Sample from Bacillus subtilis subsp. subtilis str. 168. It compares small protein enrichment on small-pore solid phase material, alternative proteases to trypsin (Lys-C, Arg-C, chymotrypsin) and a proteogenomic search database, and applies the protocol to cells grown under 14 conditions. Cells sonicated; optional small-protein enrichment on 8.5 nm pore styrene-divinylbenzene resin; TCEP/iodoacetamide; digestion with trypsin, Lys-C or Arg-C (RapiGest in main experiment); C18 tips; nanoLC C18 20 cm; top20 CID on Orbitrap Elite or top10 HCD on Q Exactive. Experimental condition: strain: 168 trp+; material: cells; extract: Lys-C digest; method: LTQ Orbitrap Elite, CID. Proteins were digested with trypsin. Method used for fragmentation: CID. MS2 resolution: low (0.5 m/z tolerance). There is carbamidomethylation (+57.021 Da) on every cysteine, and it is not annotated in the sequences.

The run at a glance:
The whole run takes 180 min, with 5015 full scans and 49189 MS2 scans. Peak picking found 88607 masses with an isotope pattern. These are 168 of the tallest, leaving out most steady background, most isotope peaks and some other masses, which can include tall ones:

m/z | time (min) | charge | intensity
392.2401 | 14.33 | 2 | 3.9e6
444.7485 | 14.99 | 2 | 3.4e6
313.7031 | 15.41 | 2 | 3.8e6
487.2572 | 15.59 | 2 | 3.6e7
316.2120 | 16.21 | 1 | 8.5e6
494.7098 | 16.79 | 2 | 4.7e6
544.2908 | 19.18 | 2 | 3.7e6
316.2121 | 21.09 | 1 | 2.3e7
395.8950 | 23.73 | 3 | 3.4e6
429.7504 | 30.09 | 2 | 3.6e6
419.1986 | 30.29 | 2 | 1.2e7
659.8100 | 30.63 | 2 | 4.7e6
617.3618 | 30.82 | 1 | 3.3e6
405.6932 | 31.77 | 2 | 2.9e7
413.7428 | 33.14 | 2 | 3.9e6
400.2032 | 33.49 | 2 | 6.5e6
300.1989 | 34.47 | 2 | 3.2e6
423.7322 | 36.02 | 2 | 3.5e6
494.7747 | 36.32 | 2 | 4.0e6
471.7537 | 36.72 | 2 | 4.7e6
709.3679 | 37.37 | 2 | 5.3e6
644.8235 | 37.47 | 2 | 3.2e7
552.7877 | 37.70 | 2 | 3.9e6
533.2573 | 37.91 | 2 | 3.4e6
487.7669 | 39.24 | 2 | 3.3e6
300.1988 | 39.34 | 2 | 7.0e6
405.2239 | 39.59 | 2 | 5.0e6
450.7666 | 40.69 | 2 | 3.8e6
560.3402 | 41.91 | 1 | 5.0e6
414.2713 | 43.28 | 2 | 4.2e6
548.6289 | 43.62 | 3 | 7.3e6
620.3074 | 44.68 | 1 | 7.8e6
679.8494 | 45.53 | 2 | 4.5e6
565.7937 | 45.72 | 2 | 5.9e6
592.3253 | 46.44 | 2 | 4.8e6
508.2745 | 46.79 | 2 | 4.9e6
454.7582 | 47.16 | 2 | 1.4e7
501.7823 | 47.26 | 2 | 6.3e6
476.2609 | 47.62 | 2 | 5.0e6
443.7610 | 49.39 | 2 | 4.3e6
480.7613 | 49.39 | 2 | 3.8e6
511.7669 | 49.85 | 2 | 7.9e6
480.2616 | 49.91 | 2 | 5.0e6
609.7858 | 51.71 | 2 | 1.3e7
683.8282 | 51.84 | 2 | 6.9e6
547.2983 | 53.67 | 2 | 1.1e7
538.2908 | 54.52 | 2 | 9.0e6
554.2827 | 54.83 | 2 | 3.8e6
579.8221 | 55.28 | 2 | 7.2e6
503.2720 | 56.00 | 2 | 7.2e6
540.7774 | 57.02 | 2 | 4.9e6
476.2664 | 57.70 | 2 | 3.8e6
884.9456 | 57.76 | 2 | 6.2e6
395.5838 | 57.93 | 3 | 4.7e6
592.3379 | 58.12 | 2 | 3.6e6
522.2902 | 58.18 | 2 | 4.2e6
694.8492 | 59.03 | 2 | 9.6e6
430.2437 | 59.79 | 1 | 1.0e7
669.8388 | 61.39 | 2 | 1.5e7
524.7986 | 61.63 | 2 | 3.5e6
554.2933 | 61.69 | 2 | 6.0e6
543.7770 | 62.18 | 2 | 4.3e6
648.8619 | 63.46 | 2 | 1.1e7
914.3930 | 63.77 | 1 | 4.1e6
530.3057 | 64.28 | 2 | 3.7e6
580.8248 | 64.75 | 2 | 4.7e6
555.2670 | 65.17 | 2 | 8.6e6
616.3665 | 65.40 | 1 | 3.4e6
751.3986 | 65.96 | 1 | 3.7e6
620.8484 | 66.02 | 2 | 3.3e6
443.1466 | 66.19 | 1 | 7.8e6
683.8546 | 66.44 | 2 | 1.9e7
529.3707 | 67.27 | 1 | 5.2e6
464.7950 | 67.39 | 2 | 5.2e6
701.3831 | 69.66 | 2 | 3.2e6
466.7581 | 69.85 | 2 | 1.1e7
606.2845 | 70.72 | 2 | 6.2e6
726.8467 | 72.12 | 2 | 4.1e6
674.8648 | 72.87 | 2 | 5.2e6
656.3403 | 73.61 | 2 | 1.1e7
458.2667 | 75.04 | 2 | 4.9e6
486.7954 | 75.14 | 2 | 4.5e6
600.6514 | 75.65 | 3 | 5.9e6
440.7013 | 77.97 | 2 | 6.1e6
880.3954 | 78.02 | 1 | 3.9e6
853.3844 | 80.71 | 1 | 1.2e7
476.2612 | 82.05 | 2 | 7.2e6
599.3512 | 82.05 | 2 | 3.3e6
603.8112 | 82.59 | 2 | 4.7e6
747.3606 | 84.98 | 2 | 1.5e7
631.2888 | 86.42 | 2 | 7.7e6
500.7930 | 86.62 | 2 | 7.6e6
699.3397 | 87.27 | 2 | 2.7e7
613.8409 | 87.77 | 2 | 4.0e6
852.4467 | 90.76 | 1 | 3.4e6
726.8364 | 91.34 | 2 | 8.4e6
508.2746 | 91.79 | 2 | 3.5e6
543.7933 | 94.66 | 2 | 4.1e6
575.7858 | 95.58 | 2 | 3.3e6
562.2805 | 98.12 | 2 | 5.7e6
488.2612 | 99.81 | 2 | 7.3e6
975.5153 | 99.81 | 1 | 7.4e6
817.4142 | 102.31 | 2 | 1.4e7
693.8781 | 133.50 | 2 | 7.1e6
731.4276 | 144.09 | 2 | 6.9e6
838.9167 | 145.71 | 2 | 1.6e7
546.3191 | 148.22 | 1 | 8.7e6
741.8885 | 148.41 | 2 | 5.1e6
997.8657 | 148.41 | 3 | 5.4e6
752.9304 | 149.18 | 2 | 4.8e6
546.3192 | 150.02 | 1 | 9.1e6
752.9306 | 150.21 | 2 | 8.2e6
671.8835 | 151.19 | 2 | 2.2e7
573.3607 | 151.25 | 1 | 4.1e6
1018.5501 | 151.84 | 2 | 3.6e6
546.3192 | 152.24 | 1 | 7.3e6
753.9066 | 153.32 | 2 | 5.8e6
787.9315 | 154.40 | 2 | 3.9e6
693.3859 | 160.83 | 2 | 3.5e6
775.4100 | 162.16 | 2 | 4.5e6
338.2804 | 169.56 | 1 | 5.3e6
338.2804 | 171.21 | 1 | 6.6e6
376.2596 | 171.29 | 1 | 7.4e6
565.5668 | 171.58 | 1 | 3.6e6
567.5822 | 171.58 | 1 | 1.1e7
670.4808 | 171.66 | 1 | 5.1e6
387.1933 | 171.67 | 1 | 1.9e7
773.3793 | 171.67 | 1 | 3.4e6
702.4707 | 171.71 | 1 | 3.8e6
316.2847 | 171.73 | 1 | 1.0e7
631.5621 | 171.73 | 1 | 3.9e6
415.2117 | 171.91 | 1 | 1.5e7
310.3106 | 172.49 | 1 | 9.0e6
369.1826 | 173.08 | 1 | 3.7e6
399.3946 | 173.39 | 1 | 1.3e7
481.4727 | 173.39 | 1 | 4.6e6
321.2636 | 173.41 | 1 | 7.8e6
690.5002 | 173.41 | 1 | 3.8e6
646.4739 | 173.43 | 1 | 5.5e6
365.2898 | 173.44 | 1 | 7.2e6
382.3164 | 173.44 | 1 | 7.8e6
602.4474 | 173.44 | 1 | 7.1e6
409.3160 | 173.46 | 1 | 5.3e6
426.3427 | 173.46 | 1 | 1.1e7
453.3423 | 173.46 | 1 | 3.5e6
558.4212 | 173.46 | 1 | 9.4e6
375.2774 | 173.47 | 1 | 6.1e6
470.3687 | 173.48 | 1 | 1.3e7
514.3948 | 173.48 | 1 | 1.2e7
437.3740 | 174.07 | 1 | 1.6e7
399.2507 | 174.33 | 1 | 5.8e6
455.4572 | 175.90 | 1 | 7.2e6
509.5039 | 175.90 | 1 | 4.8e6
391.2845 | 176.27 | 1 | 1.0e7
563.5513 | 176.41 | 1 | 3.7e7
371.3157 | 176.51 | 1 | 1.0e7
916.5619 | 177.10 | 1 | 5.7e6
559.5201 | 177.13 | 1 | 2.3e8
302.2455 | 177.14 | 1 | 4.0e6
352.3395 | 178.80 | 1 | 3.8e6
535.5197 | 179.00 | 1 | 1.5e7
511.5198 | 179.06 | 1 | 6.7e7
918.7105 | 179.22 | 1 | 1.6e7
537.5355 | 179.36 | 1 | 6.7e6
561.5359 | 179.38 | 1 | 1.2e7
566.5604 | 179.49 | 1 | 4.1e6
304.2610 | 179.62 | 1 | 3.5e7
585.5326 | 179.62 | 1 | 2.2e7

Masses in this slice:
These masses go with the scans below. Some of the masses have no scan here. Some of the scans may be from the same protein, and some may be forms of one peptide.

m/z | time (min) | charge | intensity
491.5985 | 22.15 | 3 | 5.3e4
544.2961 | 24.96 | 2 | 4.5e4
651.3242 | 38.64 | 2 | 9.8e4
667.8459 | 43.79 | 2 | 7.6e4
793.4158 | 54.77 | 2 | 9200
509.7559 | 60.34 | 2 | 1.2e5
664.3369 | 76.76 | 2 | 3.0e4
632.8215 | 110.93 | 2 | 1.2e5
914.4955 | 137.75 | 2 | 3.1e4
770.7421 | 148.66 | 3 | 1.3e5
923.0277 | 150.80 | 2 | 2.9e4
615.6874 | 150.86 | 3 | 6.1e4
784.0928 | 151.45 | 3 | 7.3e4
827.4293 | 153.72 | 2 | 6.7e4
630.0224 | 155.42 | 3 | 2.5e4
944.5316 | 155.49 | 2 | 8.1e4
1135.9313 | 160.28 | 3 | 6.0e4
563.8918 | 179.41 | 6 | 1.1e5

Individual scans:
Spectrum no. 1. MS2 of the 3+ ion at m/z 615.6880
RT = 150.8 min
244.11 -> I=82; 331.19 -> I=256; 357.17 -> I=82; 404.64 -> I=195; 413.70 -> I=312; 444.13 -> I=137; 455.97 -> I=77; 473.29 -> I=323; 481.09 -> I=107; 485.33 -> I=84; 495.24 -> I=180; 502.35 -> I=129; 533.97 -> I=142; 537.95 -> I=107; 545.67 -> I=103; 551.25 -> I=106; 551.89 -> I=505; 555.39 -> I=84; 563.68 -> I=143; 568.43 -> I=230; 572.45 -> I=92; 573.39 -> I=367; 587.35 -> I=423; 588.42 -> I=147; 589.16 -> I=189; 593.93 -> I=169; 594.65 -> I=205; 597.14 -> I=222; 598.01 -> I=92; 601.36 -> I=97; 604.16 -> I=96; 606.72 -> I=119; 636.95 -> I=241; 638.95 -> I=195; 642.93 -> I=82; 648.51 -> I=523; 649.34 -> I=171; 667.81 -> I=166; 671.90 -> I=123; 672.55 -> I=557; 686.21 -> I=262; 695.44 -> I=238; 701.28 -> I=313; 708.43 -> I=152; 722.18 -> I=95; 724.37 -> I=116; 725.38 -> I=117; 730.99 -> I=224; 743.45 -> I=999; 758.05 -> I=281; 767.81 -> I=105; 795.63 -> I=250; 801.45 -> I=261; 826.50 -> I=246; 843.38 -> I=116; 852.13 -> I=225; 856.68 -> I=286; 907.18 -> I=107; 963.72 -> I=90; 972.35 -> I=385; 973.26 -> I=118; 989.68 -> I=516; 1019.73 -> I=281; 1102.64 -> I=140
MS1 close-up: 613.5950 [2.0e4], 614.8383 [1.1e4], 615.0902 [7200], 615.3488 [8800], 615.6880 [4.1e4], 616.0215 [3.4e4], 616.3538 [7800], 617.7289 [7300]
Proposed peptide: AALEALTRYLAVELSPK
Probability: 0.99
Interpreted peaks: y2 at 244.11; y3 at 331.19; b8²⁺ at 413.70; b9²⁺ at 495.24; b10²⁺ at 551.89; y5-H2O at 555.39; y5 at 573.39; b11²⁺ at 587.35; b12²⁺ at 636.95; y11²⁺ at 638.95; y6 at 672.55; y12²⁺ at 695.44; b13²⁺ at 701.28; y13²⁺ at 730.99; y7 at 743.45; b14²⁺ at 758.05; y14²⁺ at 795.63; b15²⁺ at 801.45; b8 at 826.50; y15²⁺ at 852.13; y8 at 856.68; b9 at 989.68; y9 at 1019.73; b10 at 1102.64

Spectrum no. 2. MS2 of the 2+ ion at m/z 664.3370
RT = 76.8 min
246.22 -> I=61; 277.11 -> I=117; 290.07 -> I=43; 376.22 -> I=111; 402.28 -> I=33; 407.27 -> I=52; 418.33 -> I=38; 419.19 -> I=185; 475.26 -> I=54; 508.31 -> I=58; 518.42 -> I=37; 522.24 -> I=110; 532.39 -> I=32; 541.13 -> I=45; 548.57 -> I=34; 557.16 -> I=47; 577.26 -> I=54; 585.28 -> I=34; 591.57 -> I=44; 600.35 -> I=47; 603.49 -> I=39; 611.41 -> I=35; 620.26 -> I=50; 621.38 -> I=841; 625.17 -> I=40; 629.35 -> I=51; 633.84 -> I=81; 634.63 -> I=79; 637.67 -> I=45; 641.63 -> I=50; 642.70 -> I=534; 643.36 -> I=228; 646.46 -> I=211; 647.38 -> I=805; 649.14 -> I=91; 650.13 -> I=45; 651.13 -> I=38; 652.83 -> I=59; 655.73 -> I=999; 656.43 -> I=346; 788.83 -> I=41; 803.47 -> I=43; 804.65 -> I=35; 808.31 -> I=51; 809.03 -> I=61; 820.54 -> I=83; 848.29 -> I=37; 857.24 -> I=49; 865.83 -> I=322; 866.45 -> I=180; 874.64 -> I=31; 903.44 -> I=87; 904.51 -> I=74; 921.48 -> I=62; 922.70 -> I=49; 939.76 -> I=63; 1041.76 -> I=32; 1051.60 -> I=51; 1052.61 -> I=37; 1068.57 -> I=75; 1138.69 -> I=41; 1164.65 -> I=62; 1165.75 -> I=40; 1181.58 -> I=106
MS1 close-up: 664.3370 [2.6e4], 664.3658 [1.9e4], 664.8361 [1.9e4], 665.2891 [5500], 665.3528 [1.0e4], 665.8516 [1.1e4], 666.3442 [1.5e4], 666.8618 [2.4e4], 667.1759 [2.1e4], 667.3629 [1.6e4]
Proposed peptide: (+43.01)-RETFNETFLK
Probability: 0.60
Interpreted peaks: y6²⁺ at 376.22; a3 at 402.28; y3 at 407.27; y4 at 508.31; b4 at 577.26; prec-H2O²⁺ at 655.73; b6-NH3 at 803.47; b6 at 820.54; b7-H2O at 903.44; b7 at 921.48; b8-NH3 at 1051.60; b8-NH3 iso1 at 1052.61; b8 at 1068.57; b9-NH3 at 1164.65; b9-NH3 iso1 at 1165.75; b9 at 1181.58

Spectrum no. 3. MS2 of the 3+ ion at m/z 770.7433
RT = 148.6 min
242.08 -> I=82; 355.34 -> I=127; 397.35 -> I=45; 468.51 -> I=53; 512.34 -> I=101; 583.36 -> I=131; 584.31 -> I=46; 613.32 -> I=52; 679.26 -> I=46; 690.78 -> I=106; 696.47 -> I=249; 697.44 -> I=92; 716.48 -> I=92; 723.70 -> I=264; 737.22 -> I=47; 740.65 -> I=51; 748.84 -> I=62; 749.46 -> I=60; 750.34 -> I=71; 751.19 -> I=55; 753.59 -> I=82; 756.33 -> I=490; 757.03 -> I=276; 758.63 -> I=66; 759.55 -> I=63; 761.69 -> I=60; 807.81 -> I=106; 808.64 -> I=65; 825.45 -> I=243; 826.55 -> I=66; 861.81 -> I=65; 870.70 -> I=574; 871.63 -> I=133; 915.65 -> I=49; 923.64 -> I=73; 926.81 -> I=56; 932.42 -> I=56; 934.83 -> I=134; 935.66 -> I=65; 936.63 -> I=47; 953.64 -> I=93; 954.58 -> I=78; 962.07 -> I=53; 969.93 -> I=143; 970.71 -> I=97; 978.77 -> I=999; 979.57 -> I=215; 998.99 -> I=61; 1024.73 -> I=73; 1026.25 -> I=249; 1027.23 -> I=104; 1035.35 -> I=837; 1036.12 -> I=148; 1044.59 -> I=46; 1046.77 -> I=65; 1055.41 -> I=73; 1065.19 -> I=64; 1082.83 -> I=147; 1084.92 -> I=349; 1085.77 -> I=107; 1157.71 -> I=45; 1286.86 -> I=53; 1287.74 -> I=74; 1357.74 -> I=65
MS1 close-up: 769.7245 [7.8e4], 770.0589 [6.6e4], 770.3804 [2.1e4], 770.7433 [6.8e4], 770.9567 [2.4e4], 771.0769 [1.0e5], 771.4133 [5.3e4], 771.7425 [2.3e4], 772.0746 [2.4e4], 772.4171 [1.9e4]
Proposed peptide: (+43.01)-VVLSEPRVYAEAQEIADHLK
Probability: 0.85
Interpreted peaks: b2 at 242.08; b3 at 355.34; y3 at 397.35; y4 at 512.34; y5 at 583.36; y5 iso1 at 584.31; y18³⁺ at 690.78; y6 at 696.47; y6 iso1 at 697.44; y19³⁺ at 723.70; b14²⁺ at 807.81; y7 at 825.45; y7 iso1 at 826.55; y15²⁺ at 870.70; b8 at 923.64; y16²⁺ at 934.83; y8 at 953.64; y17²⁺ at 978.77; y9 at 1024.73; b18²⁺ or y18-H2O²⁺ at 1026.25; y18²⁺ at 1035.35; b19²⁺ at 1082.83; y19²⁺ at 1084.92; b10 at 1157.71; b11 at 1286.86; b12 at 1357.74

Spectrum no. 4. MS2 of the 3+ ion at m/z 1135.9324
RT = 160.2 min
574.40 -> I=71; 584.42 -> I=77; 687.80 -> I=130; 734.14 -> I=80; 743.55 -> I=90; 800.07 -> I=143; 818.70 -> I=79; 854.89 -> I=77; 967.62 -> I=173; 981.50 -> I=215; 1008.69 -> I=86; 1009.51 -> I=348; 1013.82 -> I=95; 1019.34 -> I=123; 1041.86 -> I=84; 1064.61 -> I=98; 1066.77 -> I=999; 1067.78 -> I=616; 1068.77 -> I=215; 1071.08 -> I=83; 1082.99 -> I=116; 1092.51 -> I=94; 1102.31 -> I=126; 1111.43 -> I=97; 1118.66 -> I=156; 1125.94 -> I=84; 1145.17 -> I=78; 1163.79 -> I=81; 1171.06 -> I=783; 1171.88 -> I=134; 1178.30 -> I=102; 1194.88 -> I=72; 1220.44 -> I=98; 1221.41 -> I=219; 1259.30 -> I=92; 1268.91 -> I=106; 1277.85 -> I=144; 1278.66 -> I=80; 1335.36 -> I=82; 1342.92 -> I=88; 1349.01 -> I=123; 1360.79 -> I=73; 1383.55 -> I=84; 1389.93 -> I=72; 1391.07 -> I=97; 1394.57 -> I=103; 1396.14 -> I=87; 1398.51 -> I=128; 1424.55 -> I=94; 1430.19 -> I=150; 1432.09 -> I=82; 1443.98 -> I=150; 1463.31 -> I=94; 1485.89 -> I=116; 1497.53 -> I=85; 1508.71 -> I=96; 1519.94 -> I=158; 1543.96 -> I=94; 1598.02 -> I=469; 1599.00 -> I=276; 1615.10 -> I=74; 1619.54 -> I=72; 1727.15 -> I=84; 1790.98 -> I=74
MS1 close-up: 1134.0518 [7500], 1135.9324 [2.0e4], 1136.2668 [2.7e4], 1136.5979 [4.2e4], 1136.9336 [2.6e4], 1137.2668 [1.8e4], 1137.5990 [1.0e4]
Proposed peptide: (+43.01)-LLVNEQLNVPLIGFSGAPFTLASYMIEGGPSK
Probability: 0.35
Interpreted peaks: y6 at 574.40; a5 at 584.42; y8 at 818.70; y17-H2O²⁺ at 854.89; b8 at 967.62; y9 at 981.50; b9 at 1066.77; b9 iso1 at 1067.78; b10 at 1163.79; y23²⁺ at 1171.06; y24²⁺ at 1220.44; b12 at 1389.93; y15 at 1598.02; y15 iso1 at 1599.00

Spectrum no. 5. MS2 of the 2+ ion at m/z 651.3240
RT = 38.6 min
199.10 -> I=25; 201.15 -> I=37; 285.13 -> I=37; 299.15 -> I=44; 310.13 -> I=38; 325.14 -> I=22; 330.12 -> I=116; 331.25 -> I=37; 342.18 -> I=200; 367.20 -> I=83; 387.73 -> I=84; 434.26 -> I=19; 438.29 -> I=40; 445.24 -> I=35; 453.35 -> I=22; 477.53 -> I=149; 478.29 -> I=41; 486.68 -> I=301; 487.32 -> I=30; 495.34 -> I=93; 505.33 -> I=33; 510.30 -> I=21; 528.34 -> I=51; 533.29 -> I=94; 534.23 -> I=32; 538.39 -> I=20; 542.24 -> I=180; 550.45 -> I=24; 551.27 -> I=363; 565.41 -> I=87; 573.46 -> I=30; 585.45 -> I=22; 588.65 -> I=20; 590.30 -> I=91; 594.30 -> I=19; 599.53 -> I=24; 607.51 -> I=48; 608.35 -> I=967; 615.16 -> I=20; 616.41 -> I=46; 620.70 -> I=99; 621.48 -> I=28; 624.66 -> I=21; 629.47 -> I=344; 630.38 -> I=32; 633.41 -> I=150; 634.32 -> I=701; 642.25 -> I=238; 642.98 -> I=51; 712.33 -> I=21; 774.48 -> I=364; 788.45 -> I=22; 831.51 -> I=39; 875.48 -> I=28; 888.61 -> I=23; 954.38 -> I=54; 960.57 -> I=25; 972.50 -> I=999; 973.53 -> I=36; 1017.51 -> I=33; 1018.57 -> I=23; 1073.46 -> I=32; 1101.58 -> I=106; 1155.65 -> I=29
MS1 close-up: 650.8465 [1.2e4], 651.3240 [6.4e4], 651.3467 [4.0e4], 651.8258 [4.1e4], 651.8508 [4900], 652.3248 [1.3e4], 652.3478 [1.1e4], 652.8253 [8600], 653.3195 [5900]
Proposed peptide: SIEPTPSPNTMK
Probability: 0.99
Interpreted peaks: b2 at 201.15; b3 at 330.12; y7²⁺ at 387.73; y8²⁺ at 438.29; y9²⁺ at 486.68; b5-H2O at 510.30; b5 at 528.34; y10-H2O²⁺ at 542.24; y10²⁺ at 551.27; y5 at 590.30; prec-H2O²⁺ at 642.25; b7 at 712.33; y7 at 774.48; y8 at 875.48; y9 at 972.50; y9 iso1 at 973.53; y10 at 1101.58; b11 at 1155.65

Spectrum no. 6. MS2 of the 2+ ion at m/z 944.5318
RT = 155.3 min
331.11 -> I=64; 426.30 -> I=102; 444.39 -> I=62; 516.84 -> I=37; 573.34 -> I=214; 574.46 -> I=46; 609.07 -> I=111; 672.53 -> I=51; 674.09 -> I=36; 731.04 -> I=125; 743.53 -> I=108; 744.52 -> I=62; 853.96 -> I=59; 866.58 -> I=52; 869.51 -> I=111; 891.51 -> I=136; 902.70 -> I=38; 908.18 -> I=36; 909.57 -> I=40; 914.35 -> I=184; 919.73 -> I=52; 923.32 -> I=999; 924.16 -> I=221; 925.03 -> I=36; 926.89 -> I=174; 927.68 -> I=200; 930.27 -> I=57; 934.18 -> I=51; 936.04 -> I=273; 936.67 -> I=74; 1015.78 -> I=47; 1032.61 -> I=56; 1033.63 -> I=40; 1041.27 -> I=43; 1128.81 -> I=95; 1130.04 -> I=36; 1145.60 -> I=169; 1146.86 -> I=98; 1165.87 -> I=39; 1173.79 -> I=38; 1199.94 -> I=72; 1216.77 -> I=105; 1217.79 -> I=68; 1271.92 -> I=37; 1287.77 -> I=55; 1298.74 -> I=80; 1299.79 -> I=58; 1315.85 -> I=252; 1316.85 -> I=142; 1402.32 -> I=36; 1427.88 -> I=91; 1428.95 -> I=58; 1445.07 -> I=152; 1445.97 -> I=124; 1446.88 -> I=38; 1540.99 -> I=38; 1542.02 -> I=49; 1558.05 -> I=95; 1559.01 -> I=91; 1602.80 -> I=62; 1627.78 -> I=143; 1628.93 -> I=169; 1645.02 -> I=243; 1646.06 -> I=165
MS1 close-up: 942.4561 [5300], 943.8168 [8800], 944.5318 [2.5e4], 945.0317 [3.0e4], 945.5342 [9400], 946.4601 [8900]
Relative to scan 1, the neutral mass is about 43.01 Da heavier. The peaks in common include scan 1's y5, y6, y7 and y13²⁺. Shifted by that mass, divided by the ion's charge: scan 1's b8 to 869.51, b9 to 1032.61, b9²⁺ to 516.84, b10 to 1145.60, b11²⁺ to 609.07.
Proposed peptide: (+43.01)-AALEALTRYLAVELSPK
Probability: 0.85
Interpreted peaks: y4-H2O or b8-H2O²⁺ at 426.30; y4 at 444.39; b9²⁺ at 516.84; y5 at 573.34; y5 iso1 at 574.46; b11²⁺ at 609.07; y6 at 672.53; y13²⁺ at 731.04; y7 at 743.53; y7 iso1 at 744.52; b8 at 869.51; b9 at 1032.61; b9 iso1 at 1033.63; b10 at 1145.60; b11 at 1216.77; b11 iso1 at 1217.79; a12 at 1287.77; b12-NH3 at 1298.74; b12-NH3 iso1 at 1299.79; b12 at 1315.85; b12 iso1 at 1316.85; b13-NH3 at 1427.88; b13-NH3 iso1 at 1428.95; b14-NH3 at 1540.99; b14 at 1558.05; b14 iso1 at 1559.01; b15 at 1645.02; b15 iso1 at 1646.06

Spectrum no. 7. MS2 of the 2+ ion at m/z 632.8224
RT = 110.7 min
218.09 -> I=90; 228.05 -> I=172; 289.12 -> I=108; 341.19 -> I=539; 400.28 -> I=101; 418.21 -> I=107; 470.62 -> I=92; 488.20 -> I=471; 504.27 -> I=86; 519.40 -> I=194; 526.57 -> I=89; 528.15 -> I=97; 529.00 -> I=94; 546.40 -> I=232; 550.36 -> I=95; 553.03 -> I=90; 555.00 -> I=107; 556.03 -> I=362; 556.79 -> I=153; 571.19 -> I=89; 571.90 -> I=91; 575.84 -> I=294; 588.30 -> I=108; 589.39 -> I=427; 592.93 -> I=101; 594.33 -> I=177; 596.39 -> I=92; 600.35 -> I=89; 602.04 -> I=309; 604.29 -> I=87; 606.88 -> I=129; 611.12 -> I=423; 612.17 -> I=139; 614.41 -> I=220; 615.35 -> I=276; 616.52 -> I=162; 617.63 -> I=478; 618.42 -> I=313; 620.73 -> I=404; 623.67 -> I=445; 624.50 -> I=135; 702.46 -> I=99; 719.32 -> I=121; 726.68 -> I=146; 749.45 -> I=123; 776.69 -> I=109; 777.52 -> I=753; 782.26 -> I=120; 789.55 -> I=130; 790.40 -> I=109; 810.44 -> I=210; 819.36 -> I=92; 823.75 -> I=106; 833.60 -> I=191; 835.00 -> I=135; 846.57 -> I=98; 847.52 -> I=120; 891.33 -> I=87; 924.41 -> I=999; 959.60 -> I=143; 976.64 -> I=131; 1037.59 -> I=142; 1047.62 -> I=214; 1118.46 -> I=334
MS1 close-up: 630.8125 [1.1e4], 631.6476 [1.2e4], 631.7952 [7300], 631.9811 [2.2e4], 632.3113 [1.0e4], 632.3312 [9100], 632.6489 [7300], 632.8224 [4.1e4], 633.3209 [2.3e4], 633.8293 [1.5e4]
Proposed peptide: (+43.01)-ALLFCAQEAAK
Probability: 0.90
Interpreted peaks: y2 at 218.09; b2 at 228.05; y3 at 289.12; b3 at 341.19; y4-H2O at 400.28; y4 at 418.21; b4 at 488.20; y9²⁺ at 519.40; y5 at 546.40; y10²⁺ at 575.84; y6 at 617.63; prec-H2O²⁺ at 623.67; b6 at 719.32; y7 at 777.52; b7 at 847.52; y8 at 924.41; b8 at 976.64; y9 at 1037.59; b9 at 1047.62; b10 at 1118.46

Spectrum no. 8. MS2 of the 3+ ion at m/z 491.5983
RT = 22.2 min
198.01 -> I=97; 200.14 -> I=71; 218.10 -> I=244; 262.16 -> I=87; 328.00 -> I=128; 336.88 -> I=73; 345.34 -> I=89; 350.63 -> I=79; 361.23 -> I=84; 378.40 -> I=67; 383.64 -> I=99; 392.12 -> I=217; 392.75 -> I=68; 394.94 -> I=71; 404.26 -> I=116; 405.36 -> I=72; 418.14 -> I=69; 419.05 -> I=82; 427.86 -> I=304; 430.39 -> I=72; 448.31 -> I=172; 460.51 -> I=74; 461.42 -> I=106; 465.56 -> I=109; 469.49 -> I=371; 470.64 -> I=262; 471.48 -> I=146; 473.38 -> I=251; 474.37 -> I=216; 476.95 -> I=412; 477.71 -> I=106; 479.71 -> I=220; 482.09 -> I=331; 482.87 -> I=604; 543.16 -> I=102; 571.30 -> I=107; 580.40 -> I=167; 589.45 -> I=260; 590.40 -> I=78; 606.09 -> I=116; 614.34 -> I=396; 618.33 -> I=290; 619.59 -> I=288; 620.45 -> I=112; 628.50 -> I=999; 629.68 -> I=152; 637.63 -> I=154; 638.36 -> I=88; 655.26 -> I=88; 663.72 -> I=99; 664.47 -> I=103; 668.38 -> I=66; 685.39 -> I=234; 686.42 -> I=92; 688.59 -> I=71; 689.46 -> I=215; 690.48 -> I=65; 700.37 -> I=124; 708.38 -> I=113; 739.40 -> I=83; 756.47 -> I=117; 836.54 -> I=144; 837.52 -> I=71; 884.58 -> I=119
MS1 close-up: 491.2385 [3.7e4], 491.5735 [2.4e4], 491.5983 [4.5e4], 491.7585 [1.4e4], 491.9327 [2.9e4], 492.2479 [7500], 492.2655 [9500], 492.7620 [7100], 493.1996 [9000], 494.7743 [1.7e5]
Proposed peptide: (+43.01)-RLTEAAAQGKGEAK
Probability: 0.70
Interpreted peaks: y2 at 218.10; y8²⁺ at 394.94; y4 at 404.26; y9²⁺ at 430.39; b4 at 543.16; y6-H2O at 571.30; y6 at 589.45; y6 iso1 at 590.40; b5 at 614.34; b12²⁺ at 628.50; y13²⁺ at 637.63; b13²⁺ at 663.72; b6-NH3 at 668.38; b6 at 685.39; b6 iso1 at 686.42; b7 at 756.47; b8 at 884.58

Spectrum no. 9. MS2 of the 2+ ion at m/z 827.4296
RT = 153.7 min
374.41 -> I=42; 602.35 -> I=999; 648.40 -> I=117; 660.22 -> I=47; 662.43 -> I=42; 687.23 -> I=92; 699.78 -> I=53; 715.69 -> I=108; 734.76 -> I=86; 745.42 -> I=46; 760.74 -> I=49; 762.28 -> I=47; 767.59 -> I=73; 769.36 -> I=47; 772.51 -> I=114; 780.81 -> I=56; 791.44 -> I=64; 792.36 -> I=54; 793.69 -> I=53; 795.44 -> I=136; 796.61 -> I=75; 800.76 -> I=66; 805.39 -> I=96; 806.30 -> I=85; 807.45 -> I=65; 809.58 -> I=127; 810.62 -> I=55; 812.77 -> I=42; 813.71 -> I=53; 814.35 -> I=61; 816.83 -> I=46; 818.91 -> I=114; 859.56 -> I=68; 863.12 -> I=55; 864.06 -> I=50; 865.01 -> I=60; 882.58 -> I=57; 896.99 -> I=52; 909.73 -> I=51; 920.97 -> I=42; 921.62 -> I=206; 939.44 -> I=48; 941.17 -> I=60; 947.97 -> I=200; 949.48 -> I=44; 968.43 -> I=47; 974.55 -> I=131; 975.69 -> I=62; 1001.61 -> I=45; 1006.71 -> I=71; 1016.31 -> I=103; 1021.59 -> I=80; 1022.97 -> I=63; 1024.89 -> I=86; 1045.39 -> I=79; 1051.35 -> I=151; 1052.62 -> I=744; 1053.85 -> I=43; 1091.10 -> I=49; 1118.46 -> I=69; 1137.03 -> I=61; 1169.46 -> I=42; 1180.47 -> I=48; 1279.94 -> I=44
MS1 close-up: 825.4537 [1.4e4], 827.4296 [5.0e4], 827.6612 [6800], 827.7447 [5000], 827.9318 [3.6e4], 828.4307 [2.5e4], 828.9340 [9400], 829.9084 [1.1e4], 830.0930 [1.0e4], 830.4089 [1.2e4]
Proposed peptide: (+43.01)-VFVQMFSGIPMQVK
Probability: 0.35
Interpreted peaks: y3 at 374.41; y5 at 602.35; b5 at 648.40; y6 at 715.69; y7 at 772.51; b6 at 795.44; b6 iso1 at 796.61; y8 at 859.56; b7 at 882.58; b8-H2O at 921.62; b8 at 939.44; y9 at 1006.71; b9 at 1052.62

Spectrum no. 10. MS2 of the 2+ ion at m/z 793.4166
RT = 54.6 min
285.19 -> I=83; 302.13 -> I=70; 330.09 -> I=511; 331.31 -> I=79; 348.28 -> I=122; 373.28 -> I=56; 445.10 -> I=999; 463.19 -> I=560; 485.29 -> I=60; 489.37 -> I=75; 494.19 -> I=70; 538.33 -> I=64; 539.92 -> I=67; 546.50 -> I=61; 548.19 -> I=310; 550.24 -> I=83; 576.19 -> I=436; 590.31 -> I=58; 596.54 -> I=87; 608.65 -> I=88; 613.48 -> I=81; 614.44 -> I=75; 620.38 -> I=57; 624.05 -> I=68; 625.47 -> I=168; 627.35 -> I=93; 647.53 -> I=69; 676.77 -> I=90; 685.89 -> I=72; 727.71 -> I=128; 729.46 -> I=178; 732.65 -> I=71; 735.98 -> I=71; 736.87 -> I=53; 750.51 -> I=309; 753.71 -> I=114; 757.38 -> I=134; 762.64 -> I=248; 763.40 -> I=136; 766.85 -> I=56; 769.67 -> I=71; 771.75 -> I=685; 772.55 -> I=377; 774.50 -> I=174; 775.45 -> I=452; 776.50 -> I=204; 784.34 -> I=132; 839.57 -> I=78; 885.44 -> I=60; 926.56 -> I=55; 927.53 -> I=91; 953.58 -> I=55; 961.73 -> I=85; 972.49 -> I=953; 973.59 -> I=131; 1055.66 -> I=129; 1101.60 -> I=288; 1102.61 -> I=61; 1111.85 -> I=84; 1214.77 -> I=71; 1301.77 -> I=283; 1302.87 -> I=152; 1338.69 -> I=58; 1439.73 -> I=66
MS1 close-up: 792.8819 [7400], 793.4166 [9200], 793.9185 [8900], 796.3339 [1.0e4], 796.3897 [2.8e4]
Against scan 5, this peptide measures about 284.19 Da heavier. The peaks in common include that scan's y5, y7, y9 and y10. Moved by the same mass: that scan's b2 to 485.29 (b4 here), b11 to 1439.73 (b13 here).
Proposed peptide: IK(+43.01)SIEPTPSPNTMK
Probability: 0.65
Also possible: (+43.01)-IKSIEPTPSPNTMK - 0.20
Interpreted peaks (top candidate): b2 at 285.19; b4 at 485.29; y5 at 590.31; b5-H2O at 596.54; y7-NH3 at 757.38; y7 at 774.50; prec-H2O²⁺ at 784.34; y9 at 972.49; y9 iso1 at 973.59; y10 at 1101.60; y10 iso1 at 1102.61; y11 at 1214.77; y12 at 1301.77; y12 iso1 at 1302.87; b13 at 1439.73

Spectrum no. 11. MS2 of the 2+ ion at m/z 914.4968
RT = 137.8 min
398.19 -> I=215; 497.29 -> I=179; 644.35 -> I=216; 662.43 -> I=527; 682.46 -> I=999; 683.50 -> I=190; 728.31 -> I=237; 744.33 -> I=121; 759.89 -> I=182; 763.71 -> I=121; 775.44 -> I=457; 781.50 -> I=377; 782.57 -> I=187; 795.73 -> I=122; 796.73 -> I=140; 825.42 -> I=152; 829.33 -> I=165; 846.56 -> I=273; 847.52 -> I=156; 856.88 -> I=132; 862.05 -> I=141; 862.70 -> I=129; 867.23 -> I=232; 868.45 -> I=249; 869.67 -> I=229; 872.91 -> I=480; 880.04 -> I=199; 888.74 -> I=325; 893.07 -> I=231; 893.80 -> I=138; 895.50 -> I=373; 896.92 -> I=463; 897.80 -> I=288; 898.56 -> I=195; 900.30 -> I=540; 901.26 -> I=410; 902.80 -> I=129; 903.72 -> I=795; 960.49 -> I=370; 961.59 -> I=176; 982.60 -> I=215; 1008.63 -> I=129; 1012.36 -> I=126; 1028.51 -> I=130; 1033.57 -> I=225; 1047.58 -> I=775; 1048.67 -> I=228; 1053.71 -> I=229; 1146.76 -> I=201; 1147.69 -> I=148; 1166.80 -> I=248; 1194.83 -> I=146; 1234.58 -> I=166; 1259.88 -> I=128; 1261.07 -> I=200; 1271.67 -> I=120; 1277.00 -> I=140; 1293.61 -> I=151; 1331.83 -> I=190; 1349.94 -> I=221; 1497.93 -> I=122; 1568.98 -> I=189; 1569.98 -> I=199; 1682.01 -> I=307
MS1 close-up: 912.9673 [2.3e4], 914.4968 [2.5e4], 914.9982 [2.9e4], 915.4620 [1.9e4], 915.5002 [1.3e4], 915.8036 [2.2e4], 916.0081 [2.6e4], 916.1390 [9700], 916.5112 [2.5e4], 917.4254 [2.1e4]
Proposed peptide: (+43.01)-QIIVNAVSGGAIDTDALK
Probability: 0.90
Interpreted peaks: b3 at 398.19; b4 at 497.29; y6-H2O at 644.35; y6 at 662.43; b6 at 682.46; b6 iso1 at 683.50; b7-H2O or y16-H2O²⁺ at 763.71; y7 at 775.44; b7 at 781.50; b7 iso1 at 782.57; y8 at 846.56; y8 iso1 at 847.52; b8 at 868.45; y9 at 903.72; y10 at 960.49; y10 iso1 at 961.59; b10 at 982.60; y11 at 1047.58; y11 iso1 at 1048.67; b11 at 1053.71; y12 at 1146.76; y12 iso1 at 1147.69; b12 at 1166.80; y14 at 1331.83; b15 at 1497.93; b16 at 1568.98; b16 iso1 at 1569.98; b17 at 1682.01

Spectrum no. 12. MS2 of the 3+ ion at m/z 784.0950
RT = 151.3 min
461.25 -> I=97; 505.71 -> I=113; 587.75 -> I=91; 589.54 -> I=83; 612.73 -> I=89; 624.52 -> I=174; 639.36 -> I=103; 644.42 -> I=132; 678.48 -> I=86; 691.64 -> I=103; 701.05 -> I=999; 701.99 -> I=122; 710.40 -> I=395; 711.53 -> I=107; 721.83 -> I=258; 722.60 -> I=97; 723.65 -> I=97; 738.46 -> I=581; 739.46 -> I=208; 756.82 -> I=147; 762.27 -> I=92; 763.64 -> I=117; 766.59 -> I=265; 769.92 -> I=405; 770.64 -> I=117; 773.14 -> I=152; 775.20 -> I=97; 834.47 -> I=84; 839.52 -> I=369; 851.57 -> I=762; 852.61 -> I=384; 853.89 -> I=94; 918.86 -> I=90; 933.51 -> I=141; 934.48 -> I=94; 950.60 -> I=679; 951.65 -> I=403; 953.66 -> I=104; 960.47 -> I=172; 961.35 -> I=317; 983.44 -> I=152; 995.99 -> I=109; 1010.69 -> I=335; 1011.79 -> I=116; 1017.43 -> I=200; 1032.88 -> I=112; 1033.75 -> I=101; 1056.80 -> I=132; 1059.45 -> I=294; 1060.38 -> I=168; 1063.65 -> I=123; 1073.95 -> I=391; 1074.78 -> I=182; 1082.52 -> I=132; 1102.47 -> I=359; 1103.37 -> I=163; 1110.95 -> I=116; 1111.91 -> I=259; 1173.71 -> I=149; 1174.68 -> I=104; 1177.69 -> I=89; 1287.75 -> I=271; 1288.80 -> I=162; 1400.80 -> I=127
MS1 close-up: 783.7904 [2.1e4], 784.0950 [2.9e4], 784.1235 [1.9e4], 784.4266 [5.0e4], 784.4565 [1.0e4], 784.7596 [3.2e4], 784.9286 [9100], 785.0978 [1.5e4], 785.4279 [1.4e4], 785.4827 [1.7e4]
Proposed peptide: (+43.01)-AAAIRLAENGYNIVINYARSK
Probability: 0.65
Interpreted peaks: y10²⁺ at 589.54; y5 at 624.52; b12²⁺ at 644.42; b13²⁺ at 701.05; b7 at 710.40; b7 iso1 at 711.53; y6 at 738.46; y6 iso1 at 739.46; y13²⁺ at 756.82; b8 at 839.52; y7 at 851.57; y7 iso1 at 852.61; y8 at 950.60; y8 iso1 at 951.65; b9 at 953.66; b10 at 1010.69; b10 iso1 at 1011.79; b19²⁺ at 1059.45; y9 at 1063.65; b20²⁺ at 1102.47; b11 at 1173.71; b11 iso1 at 1174.68; y10 at 1177.69; b12 at 1287.75; b12 iso1 at 1288.80; b13 at 1400.80

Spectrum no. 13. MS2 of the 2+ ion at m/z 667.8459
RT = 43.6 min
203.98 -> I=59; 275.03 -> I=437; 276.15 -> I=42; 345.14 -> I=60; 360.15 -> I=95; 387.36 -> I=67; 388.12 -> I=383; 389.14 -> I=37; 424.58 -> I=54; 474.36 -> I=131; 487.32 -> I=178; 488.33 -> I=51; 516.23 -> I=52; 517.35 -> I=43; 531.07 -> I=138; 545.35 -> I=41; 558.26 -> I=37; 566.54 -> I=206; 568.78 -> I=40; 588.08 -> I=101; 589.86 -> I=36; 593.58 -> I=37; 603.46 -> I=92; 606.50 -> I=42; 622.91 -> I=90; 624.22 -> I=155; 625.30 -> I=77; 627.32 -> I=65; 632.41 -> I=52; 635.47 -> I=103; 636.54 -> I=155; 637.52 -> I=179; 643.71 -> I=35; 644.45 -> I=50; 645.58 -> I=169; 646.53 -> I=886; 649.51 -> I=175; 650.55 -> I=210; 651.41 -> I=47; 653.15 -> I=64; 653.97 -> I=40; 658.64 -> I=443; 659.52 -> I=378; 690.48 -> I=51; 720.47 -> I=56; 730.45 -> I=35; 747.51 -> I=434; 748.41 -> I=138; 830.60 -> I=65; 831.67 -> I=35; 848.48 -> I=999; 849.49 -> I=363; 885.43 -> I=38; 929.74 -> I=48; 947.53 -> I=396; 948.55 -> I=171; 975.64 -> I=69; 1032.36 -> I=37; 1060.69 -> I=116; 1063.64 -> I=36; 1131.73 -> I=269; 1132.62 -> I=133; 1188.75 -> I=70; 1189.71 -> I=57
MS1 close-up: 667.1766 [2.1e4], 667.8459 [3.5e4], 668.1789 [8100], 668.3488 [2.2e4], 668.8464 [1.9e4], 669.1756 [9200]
Proposed peptide: (+43.01)-CALVTGSSRGVGK
Probability: 0.90
Interpreted peaks: b2 at 275.03; y4 or a3 at 360.15; b3 at 388.12; b3 iso1 at 389.14; y10²⁺ at 474.36; b4 at 487.32; b4 iso1 at 488.33; y5 at 516.23; y11²⁺ at 531.07; y12²⁺ or b11²⁺ at 566.54; b5 at 588.08; y6 at 603.46; b6-H2O at 627.32; b6 at 645.58; prec-H2O²⁺ at 658.64; y7 at 690.48; y8-NH3 at 730.45; y8 at 747.51; y8 iso1 at 748.41; y9-H2O at 830.60; y9-H2O iso1 at 831.67; y9 at 848.48; y9 iso1 at 849.49; y10-H2O at 929.74; y10 at 947.53; y10 iso1 at 948.55; b9 at 975.64; y11 at 1060.69; y12 or b11 at 1131.73; b12 at 1188.75; b12 iso1 at 1189.71

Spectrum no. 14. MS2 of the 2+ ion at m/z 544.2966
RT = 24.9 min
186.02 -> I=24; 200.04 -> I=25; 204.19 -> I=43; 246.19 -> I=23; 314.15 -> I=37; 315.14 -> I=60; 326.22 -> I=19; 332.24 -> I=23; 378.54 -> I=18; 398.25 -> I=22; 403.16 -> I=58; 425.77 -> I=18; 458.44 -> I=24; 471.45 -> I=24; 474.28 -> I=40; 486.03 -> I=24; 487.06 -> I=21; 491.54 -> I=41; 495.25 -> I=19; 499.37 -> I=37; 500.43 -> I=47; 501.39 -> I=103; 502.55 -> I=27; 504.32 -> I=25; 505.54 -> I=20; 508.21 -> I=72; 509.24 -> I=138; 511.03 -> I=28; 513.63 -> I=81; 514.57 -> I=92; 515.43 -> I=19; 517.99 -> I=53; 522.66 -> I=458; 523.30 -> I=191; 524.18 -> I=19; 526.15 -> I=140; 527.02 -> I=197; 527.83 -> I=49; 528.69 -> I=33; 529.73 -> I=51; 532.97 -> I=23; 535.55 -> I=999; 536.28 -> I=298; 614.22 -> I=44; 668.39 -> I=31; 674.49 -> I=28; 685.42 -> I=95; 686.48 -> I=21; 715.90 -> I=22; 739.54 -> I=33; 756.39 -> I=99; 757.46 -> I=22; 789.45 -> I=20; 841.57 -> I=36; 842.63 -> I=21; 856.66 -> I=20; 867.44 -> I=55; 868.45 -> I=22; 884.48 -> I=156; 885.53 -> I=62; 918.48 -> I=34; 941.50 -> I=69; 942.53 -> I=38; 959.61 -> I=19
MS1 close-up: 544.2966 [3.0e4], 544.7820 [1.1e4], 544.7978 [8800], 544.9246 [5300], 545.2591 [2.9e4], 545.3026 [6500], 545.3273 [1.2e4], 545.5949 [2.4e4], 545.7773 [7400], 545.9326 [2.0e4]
Proposed peptide: (+43.01)-RLTEAAAQGK
Probability: 0.80
Interpreted peaks: b1 at 200.04; y2 at 204.19; y3-NH3 at 315.14; y3 at 332.24; y4 at 403.16; y5 at 474.28; b4-NH3 at 526.15; prec-H2O²⁺ at 535.55; prec-NH3²⁺ at 536.28; b6-NH3 at 668.39; y7 at 674.49; b6 at 685.42; b6 iso1 at 686.48; b7 at 756.39; b8-NH3 at 867.44; b8-NH3 iso1 at 868.45; b8 at 884.48; b8 iso1 at 885.53; b9 at 941.50; b9 iso1 at 942.53

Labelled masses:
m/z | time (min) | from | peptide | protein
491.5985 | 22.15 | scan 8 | (+43.01)-RLTEAAAQGKGEAK (uncertain) | ypgR, if the peptide is right
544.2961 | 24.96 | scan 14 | (+43.01)-RLTEAAAQGK (uncertain) | ypgR, if the peptide is right
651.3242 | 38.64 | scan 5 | SIEPTPSPNTMK | ypgR
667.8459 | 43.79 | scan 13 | (+43.01)-CALVTGSSRGVGK | fabL
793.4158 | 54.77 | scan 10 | IK(+43.01)SIEPTPSPNTMK (site uncertain) | ypgR
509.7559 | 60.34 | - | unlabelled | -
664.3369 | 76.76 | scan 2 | (+43.01)-RETFNETFLK (uncertain) | hemE, if the peptide is right
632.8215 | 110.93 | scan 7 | (+43.01)-ALLFCAQEAAK | fabL
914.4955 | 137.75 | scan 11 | (+43.01)-QIIVNAVSGGAIDTDALK | fabL
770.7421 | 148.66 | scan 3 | (+43.01)-VVLSEPRVYAEAQEIADHLK | sepF
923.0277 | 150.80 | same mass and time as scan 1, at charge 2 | AALEALTRYLAVELSPK | fabL
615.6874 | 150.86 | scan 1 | AALEALTRYLAVELSPK | fabL
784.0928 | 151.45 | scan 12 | (+43.01)-AAAIRLAENGYNIVINYARSK (uncertain) | fabL, if the peptide is right
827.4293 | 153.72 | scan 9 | (+43.01)-VFVQMFSGIPMQVK (only a guess) | ypgR, if the peptide is right
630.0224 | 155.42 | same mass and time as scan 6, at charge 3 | (+43.01)-AALEALTRYLAVELSPK | fabL
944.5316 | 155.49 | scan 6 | (+43.01)-AALEALTRYLAVELSPK | fabL
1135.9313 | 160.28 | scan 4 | (+43.01)-LLVNEQLNVPLIGFSGAPFTLASYMIEGGPSK (only a guess) | hemE, if the peptide is right
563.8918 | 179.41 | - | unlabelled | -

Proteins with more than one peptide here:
- Scans 1, 6, 7, 11 and 13: 4 peptides of Enoyl-[acyl-carrier-protein] reductase [NADPH] FabL (fabL, P71079). These scans cover residues 6-18, 116-126 and 159-193 of its 250 residues. Scan 12 may belong here too.
- Scans 5 and 10: 2 peptides of Uncharacterized protein YpgR (ypgR, P54169). These scans cover residues 3-16 of its 377 residues. Scans 8, 9 and 14 may belong here too.